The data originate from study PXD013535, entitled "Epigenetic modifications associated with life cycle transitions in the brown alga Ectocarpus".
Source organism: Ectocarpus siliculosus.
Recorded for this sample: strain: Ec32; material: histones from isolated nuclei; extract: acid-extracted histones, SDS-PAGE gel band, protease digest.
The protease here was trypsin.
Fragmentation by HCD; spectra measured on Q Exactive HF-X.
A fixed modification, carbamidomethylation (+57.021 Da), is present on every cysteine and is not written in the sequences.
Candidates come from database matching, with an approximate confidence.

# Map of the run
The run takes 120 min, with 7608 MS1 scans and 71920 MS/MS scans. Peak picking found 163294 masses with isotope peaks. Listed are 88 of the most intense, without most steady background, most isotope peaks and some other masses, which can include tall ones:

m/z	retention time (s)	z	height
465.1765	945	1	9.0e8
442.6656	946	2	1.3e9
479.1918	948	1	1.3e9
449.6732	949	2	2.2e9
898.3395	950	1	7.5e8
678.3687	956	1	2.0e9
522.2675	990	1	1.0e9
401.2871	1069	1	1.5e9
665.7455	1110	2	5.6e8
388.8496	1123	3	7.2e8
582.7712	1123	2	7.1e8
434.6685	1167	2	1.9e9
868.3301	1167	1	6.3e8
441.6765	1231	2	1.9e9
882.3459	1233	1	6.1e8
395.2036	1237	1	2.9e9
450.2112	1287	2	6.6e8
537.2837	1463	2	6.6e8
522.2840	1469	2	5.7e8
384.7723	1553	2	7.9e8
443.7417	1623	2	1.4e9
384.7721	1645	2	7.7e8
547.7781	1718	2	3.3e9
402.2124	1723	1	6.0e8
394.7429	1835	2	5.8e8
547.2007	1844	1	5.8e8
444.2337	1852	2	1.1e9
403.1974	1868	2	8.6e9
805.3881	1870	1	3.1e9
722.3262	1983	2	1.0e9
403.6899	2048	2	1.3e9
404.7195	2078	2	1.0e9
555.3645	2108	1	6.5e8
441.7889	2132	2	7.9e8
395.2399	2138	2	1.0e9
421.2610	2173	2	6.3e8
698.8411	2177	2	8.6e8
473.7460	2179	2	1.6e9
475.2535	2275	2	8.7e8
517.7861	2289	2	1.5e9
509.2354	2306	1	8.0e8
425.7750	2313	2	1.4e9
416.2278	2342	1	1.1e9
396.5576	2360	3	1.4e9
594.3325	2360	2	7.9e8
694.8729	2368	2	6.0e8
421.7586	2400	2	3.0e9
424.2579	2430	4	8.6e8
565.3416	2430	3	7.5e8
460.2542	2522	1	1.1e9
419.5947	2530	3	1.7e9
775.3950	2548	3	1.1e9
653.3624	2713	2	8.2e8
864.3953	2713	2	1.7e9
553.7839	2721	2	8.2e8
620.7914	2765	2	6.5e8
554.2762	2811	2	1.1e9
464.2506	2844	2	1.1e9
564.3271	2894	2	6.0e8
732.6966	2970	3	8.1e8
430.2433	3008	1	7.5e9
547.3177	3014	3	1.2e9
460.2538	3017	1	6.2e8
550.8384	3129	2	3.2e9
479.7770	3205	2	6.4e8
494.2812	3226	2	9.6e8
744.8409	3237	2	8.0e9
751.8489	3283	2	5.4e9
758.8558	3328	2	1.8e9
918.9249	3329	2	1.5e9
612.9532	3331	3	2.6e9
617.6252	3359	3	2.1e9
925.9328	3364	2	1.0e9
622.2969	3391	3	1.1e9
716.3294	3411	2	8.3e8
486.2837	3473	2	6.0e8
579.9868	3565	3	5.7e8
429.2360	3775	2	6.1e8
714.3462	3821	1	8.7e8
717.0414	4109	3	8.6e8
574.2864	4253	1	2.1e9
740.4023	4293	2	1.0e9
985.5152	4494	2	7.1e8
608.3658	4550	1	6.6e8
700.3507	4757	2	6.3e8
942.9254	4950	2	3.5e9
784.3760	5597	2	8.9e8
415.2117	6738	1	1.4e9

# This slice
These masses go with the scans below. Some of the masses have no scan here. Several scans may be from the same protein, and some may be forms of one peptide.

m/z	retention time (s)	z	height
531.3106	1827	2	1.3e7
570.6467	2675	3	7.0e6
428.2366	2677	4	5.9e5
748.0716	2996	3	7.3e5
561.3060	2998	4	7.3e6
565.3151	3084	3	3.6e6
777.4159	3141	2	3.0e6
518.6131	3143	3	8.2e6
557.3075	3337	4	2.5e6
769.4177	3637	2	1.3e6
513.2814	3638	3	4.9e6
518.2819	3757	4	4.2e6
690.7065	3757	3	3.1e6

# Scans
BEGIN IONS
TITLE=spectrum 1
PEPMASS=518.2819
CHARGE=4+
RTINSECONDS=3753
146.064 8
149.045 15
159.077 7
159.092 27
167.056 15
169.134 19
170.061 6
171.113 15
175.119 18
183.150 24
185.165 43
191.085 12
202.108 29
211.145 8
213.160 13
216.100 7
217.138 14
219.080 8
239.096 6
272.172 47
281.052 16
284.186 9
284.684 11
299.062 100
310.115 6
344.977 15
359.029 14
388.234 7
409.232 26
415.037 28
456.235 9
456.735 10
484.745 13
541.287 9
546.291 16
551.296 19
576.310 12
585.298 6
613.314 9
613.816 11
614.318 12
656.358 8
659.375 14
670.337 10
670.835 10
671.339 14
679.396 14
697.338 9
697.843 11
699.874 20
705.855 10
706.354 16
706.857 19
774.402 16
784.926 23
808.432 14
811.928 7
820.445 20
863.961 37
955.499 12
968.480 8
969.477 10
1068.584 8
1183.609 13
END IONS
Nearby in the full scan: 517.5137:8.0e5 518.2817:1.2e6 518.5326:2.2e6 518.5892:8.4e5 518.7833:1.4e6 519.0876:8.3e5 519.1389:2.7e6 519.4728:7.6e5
Proposed peptides:
  VLMSAGLSKDLFEKYNVR, probability 99%
From: 50S ribosomal protein L24, chloroplastic (Esi_0091_0005, D7G8N0)
Peaks accounted for:
185.17 a2
863.96 y15++
784.93 y13++
820.45 y14++
699.87 y11++
551.30 y4
175.12 y1
808.43 y6
679.40 y5
213.16 b2
1183.61 y9
576.31 y15+++
955.50 y7
656.36 y10++
1068.58 y8
811.93 y14-NH3++
388.23 y3
216.10 internal SAG

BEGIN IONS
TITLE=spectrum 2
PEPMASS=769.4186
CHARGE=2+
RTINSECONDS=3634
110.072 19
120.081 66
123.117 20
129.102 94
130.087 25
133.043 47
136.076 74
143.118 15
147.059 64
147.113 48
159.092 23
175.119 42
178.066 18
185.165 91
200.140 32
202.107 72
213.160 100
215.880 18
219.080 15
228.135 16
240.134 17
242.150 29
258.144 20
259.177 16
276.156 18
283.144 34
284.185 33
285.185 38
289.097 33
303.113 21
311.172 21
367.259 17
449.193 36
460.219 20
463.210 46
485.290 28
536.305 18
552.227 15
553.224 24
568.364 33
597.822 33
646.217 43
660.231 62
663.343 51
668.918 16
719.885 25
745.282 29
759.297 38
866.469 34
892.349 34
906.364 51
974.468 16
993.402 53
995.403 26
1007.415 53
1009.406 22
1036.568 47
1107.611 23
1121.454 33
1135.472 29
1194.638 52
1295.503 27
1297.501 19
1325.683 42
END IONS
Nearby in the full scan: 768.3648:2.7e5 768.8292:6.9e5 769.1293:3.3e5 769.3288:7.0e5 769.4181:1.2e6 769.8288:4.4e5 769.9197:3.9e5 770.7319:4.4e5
Compared with scan 1, this peptide measures about 532.28 Da lighter. The peaks in common include that scan's b2. Shifted by that mass, divided by the ion's charge: that scan's y6 to 276.16 (y2 here), y8 to 536.31 (y4 here), y15++ to 597.82 (y11++ here).
Proposed peptides:
  VLMSAGLSKDLFEK, probability 99%
From: 50S ribosomal protein L24, chloroplastic (Esi_0091_0005, D7G8N0)
Peaks accounted for:
213.16 b2
129.10 y1-H2O
185.17 a2
120.08 F immonium
1194.64 y11
663.34 y12++
147.11 y1
1036.57 y9
1325.68 y12
866.47 y7
597.82 y11++
242.15 internal AGL
719.89 y13++
130.09 y1-NH3
1107.61 y10
258.14 y2-H2O
536.31 y4
276.16 y2

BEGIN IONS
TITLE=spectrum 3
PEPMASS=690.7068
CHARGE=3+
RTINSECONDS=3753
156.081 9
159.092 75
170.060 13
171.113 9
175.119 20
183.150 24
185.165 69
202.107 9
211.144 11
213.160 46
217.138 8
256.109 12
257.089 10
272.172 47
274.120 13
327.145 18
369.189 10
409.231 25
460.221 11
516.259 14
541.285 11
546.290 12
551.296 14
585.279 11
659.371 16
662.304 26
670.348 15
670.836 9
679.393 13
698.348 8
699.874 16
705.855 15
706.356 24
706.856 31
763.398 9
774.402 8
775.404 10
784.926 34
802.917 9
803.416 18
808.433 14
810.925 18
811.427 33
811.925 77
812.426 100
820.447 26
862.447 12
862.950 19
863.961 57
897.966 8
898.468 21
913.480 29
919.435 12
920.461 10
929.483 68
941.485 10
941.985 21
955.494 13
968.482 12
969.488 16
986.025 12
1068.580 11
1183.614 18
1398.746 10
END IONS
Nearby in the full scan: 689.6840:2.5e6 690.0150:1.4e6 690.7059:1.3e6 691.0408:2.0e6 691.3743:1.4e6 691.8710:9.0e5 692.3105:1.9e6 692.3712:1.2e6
Same neutral mass as scan 1, at another charge and at about the same time. Recurring here: that scan's y6, y7, y8, y9, y11++, y13++, y14++ and y15++.
Proposed peptides:
  VLMSAGLSKDLFEKYNVR, probability 99%
From: 50S ribosomal protein L24, chloroplastic (Esi_0091_0005, D7G8N0)
Peaks accounted for:
812.43 y14-NH3++ isotope
811.93 y14-NH3++
185.17 a2
929.48 y16++
863.96 y15++
213.16 b2
784.93 y13++
820.45 y14++
175.12 y1
1183.61 y9
699.87 y11++
808.43 y6
551.30 y4
955.49 y7
679.39 y5
986.03 y17++
1068.58 y8
541.29 b6-H2O
1398.75 y11
171.11 internal GL

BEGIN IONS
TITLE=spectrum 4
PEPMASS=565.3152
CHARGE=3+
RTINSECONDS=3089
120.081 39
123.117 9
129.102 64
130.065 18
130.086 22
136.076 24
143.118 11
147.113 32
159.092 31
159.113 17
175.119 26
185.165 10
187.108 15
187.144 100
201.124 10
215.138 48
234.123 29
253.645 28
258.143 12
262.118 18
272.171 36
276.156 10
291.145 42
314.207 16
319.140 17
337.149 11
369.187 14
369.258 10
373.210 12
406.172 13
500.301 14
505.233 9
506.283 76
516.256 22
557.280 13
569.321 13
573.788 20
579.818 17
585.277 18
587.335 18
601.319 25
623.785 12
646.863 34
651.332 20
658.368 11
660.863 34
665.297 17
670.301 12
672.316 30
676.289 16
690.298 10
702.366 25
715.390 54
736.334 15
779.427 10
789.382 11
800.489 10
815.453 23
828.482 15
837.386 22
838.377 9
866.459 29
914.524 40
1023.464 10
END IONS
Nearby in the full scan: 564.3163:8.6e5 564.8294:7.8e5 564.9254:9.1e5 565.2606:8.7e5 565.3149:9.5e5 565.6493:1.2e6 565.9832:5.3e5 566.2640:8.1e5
Relative to scan 2, this peptide measures about 156.10 Da heavier. The peaks in common include scan 2's y1, y2 and y7. Shifted by that mass: scan 2's b2 to 369.26 (b3 here).
Proposed peptides:
  RVLMSAGLSKDLFEK, probability 99%
From: 50S ribosomal protein L24, chloroplastic (Esi_0091_0005, D7G8N0)
Peaks accounted for:
129.10 y1-H2O
715.39 b7
120.08 b2-NH3++
147.11 y1
866.46 y7
130.09 y1-NH3
651.33 y5
587.34 b5
579.82 b11++
828.48 b8
500.30 b4
569.32 b5-H2O
258.14 y2-H2O
658.37 b6
276.16 y2
779.43 y6
369.26 b3

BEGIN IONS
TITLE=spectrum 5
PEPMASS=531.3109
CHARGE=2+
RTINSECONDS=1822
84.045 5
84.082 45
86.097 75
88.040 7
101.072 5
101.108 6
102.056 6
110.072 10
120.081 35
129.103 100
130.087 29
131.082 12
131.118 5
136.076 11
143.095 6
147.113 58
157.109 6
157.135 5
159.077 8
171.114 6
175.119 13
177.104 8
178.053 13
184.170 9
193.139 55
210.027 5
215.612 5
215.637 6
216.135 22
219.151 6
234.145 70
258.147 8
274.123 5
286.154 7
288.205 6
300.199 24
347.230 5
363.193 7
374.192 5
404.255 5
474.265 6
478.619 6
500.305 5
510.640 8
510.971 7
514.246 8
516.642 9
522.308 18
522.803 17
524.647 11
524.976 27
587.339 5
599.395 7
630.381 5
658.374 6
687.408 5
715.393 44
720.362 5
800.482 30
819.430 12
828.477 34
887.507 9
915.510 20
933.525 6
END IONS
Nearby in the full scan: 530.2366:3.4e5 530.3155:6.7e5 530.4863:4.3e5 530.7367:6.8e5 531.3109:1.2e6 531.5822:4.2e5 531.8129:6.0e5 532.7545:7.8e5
Against scan 4, this peptide measures about 632.32 Da lighter. Recurring here: scan 4's b4, b5, b6, b7, b8 and y1. Moved by the same mass: scan 4's y7 to 234.15 (y2 here).
Proposed peptides:
  RVLMSAGLSK, probability 99%
From: 50S ribosomal protein L24, chloroplastic (Esi_0091_0005, D7G8N0)
Peaks accounted for:
129.10 y1-H2O
86.10 L/I immonium
234.15 y2
147.11 y1
84.08 K-NH3 immonium
715.39 b7
828.48 b8
800.48 a8
130.09 y1-NH3
216.14 y2-H2O
915.51 b9
522.31 parent-H2O++
522.80 parent-NH3++
131.08 internal SA-CO
887.51 y9-H2O
159.08 internal SA
258.15 internal GLS
171.11 internal GL
101.11 K immonium
658.37 b6
347.23 y3
587.34 b5
500.31 b4
404.26 y4
630.38 a6

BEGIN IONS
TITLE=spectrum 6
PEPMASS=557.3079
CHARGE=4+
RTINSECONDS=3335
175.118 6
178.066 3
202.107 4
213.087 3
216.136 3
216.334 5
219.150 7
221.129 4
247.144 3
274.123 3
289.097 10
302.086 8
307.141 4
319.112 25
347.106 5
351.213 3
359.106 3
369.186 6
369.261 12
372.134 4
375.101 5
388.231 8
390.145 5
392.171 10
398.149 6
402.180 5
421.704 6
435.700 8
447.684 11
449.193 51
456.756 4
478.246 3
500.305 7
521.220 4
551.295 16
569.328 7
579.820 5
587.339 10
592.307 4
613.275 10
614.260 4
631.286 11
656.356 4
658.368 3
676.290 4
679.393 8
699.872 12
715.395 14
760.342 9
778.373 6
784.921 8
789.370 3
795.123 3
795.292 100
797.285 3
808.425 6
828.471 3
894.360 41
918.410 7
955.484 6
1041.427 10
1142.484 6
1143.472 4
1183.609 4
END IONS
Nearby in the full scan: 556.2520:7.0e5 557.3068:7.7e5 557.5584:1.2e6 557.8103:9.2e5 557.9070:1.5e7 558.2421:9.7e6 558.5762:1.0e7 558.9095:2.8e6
Relative to scan 3, the neutral mass is about 156.10 Da heavier. The peaks in common include that scan's y1, y4, y5, y6, y7, y9, y11++ and y13++. Shifted by that mass: scan 3's b2 to 369.26 (b3 here).
Proposed peptides:
  RVLMSAGLSKDLFEKYNVR, probability 99%
From: 50S ribosomal protein L24, chloroplastic (Esi_0091_0005, D7G8N0)
Peaks accounted for:
551.30 y4
715.40 b7
699.87 y11++
369.26 b3
587.34 b5
784.92 y13++
388.23 y3
679.39 y5
500.31 b4
569.33 b5-H2O
808.43 y6
175.12 y1
955.48 y7
579.82 b11++
592.31 y9++
1183.61 y9
656.36 y10++
828.47 b8
478.25 y7++
658.37 b6

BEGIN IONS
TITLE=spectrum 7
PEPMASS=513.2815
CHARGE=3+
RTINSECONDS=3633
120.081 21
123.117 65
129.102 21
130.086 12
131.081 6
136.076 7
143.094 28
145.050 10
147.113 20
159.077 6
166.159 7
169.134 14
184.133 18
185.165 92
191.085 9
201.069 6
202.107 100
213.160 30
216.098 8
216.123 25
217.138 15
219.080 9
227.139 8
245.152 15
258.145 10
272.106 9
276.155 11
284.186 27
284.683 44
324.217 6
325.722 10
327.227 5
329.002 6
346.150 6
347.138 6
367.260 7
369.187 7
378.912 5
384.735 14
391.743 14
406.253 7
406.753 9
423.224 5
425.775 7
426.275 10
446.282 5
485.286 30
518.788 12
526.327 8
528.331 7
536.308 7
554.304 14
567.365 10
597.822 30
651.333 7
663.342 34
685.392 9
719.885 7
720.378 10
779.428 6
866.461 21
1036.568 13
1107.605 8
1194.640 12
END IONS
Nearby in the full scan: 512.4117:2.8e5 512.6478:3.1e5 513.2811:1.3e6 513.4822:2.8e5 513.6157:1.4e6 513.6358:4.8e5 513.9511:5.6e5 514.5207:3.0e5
Same neutral mass as scan 2, at another charge and at about the same time. The peaks in common include that scan's y4, y7, y9, y10, y11, y11++, y12++ and y13++.
Proposed peptides:
  VLMSAGLSKDLFEK, probability 99%
From: 50S ribosomal protein L24, chloroplastic (Esi_0091_0005, D7G8N0)
Peaks accounted for:
185.17 a2
663.34 y12++
213.16 b2
597.82 y11++
120.08 F immonium
129.10 y1-H2O
866.46 y7
147.11 y1
554.30 y10++
1036.57 y9
518.79 y9++
130.09 y1-NH3
1194.64 y11
276.16 y2
258.15 y2-H2O
216.10 internal SAG
1107.61 y10
536.31 y4
719.89 y13++
651.33 y5
347.14 internal MSAG
779.43 y6
423.22 y3

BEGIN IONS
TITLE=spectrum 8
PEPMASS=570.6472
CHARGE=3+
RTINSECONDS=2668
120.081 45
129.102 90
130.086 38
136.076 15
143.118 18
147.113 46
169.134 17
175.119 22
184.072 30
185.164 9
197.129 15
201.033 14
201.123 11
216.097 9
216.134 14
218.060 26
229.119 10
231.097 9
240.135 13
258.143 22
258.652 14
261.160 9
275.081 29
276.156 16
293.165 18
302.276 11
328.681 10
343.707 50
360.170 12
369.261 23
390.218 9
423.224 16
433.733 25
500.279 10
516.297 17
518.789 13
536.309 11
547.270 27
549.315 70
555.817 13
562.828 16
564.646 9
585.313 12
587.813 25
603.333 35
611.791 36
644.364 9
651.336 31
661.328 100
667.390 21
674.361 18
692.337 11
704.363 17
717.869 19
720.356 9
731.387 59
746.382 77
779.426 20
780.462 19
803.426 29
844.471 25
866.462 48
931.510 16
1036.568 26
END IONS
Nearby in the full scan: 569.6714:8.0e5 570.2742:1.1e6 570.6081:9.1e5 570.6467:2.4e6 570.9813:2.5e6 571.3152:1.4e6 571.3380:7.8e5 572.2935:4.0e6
Compared with scan 4, this peptide measures about 16.00 Da heavier. Shared peaks include scan 4's b3, y1, y2, y5, y6 and y7. Shifted by that mass: that scan's b4 to 516.30, b5 to 603.33, b6 to 674.36, b7 to 731.39, b8 to 844.47.
Proposed peptides:
  RVLM(+15.99)SAGLSKDLFEK, probability 99%
From: 50S ribosomal protein L24, chloroplastic (Esi_0091_0005, D7G8N0)
Peaks accounted for:
129.10 y1-H2O
549.32 parent-CH4SO+++
731.39 b7
866.46 y7
147.11 y1
120.08 b2-NH3++
130.09 y1-NH3
603.33 b5
651.34 y5
1036.57 y9
844.47 b8
587.81 b11++
433.73 y7++
369.26 b3
258.14 y2-H2O
667.39 b7-CH4SO
779.43 y6
674.36 b6
293.17 b5-H2O++
516.30 b4
423.22 y3
931.51 b9
276.16 y2
216.13 internal SK
258.65 b4++
518.79 y9++
585.31 b5-H2O
536.31 y4
201.12 internal LS
229.12 internal DL
328.68 b6-H2O++
261.16 internal LF
390.22 y6++
216.10 internal SAG
564.65 parent-H2O+++
644.36 b12++

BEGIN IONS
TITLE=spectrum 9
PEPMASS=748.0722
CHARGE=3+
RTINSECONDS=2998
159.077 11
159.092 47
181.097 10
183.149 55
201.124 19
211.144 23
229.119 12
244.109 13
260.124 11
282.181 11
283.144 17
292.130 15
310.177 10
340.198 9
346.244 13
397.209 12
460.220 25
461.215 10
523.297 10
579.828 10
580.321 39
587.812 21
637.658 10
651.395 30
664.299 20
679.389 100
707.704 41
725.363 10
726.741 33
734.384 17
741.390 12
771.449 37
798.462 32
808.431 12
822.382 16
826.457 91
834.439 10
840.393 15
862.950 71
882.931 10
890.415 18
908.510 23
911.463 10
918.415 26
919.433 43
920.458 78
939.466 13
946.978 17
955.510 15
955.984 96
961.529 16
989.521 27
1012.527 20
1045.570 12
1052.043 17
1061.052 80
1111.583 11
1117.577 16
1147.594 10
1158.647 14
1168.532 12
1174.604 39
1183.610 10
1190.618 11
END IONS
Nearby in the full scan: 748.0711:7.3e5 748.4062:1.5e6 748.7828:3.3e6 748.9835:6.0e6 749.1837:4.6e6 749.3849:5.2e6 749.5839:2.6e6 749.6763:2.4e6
Compared with scan 6, the neutral mass is about 15.99 Da heavier. Shared peaks include scan 6's y5, y6 and y9. Moved by the same mass, divided by the ion's charge: scan 6's b11++ to 587.81.
Proposed peptides:
  RVLM(+15.99)SAGLSKDLFEKYNVR, probability 90%
From: 50S ribosomal protein L24, chloroplastic (Esi_0091_0005, D7G8N0)
Peaks accounted for:
679.39 y5
826.46 b8-H2O
726.74 parent-CH4SO+++
587.81 b11++
808.43 y6
1183.61 y9
340.20 y5++
Further peaks fit a co-eluting peptide: RTPPAGVFYQGWSATPIANGSLGHDIHHPRGDAKK, charge 5, m/z 748.59; its peaks: y3 346.24, b5 523.30, b6 580.32, y7 771.45, y8 908.51, b9 989.52, y9 1045.57, b10 1117.58, y10 1158.65, b11 1174.60

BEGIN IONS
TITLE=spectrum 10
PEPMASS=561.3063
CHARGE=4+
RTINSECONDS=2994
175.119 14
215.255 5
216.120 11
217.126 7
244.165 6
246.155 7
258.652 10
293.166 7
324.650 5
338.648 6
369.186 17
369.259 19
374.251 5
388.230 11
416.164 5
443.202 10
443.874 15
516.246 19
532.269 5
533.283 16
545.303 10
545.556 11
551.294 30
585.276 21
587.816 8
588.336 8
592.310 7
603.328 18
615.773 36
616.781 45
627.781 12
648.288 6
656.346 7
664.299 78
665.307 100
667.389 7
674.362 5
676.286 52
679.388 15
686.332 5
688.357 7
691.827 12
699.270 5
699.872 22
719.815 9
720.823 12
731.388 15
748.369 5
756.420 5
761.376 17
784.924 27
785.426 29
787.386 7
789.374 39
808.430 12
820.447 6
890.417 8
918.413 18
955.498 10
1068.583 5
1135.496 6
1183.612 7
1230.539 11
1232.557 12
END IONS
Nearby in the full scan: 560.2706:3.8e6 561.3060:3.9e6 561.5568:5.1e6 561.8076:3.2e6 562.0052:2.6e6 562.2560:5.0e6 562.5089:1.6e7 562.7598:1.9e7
Same neutral mass as scan 9, in a different charge state and at about the same time. The peaks in common include that scan's b11++, y5, y6 and y9.
Proposed peptides:
  RVLM(+15.99)SAGLSKDLFEKYNVR, probability 99%
From: 50S ribosomal protein L24, chloroplastic (Esi_0091_0005, D7G8N0)
Peaks accounted for:
551.29 y4
785.43 y13++ isotope
784.92 y13++
699.87 y11++
369.26 b3
603.33 b5
533.28 y4-H2O
679.39 y5
731.39 b7
175.12 y1
808.43 y6
388.23 y3
545.56 parent-CH4SO++++ isotope
258.65 b4++
545.30 parent-CH4SO++++
955.50 y7
587.82 b11++
667.39 b7-CH4SO
592.31 y9++
293.17 b5-H2O++
1183.61 y9
820.45 y14++
756.42 y12++
674.36 b6
1068.58 y8

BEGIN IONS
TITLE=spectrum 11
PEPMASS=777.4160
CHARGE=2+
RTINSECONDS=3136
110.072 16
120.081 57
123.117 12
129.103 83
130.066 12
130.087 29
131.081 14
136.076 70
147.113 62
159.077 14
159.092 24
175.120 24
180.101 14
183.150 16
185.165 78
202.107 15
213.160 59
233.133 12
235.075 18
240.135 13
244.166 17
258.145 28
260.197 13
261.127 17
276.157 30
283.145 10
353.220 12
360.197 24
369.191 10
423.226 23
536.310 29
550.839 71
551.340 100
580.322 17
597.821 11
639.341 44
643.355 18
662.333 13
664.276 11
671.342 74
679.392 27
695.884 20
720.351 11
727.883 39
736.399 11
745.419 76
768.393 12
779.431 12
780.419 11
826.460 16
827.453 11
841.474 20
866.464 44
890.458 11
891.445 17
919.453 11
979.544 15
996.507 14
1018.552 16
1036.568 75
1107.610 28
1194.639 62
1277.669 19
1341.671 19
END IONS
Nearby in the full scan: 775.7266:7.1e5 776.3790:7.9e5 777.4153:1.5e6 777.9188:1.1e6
Relative to scan 7, the neutral mass is about 15.99 Da heavier. The peaks in common include that scan's y3, y4, y6, y7, y9, y10, y11 and y11++. Moved by the same mass, divided by the ion's charge: that scan's y12++ to 671.34, y13++ to 727.88.
Proposed peptides:
  VLM(+15.99)SAGLSKDLFEK, probability 99%
From: 50S ribosomal protein L24, chloroplastic (Esi_0091_0005, D7G8N0)
Peaks accounted for:
129.10 y1-H2O
185.17 a2
745.42 parent-CH4SO++
1036.57 y9
671.34 y12++
147.11 y1
1194.64 y11
213.16 b2
120.08 F immonium
639.34 y12-CH4SO++
866.46 y7
727.88 y13++
276.16 y2
536.31 y4
130.09 y1-NH3
258.15 y2-H2O
1107.61 y10
360.20 b3
423.23 y3
695.88 y13-CH4SO++
1277.67 y12-CH4SO
1341.67 y12
235.08 internal M(+15.99)S
261.13 internal LM(+15.99)
1018.55 y9-H2O
979.54 y8
131.08 internal SA-CO
159.08 internal SA
662.33 y12-H2O++
233.13 internal LM(+15.99)-CO
779.43 y6
597.82 y11++

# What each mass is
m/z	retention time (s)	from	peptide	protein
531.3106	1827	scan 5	RVLMSAGLSK	50S ribosomal protein L24, chloroplastic (D7G8N0)
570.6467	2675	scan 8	RVLM(+15.99)SAGLSKDLFEK	50S ribosomal protein L24, chloroplastic (D7G8N0)
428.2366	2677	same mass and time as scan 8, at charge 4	RVLM(+15.99)SAGLSKDLFEK	50S ribosomal protein L24, chloroplastic (D7G8N0)
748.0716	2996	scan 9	RVLM(+15.99)SAGLSKDLFEKYNVR	50S ribosomal protein L24, chloroplastic (D7G8N0)
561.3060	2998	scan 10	RVLM(+15.99)SAGLSKDLFEKYNVR	50S ribosomal protein L24, chloroplastic (D7G8N0)
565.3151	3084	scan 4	RVLMSAGLSKDLFEK	50S ribosomal protein L24, chloroplastic (D7G8N0)
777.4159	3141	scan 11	VLM(+15.99)SAGLSKDLFEK	50S ribosomal protein L24, chloroplastic (D7G8N0)
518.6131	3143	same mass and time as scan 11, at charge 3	VLM(+15.99)SAGLSKDLFEK	50S ribosomal protein L24, chloroplastic (D7G8N0)
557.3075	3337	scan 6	RVLMSAGLSKDLFEKYNVR	50S ribosomal protein L24, chloroplastic (D7G8N0)
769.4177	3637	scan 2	VLMSAGLSKDLFEK	50S ribosomal protein L24, chloroplastic (D7G8N0)
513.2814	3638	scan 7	VLMSAGLSKDLFEK	50S ribosomal protein L24, chloroplastic (D7G8N0)
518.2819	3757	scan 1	VLMSAGLSKDLFEKYNVR	50S ribosomal protein L24, chloroplastic (D7G8N0)
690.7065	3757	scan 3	VLMSAGLSKDLFEKYNVR	50S ribosomal protein L24, chloroplastic (D7G8N0)

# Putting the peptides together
- Scans 1, 2, 3, 4, 5, 6, 7, 8, 9, 10 and 11: 5 peptides of 50S ribosomal protein L24, chloroplastic (Esi_0091_0005, D7G8N0). These scans cover residues 53-71 of its 171 residues.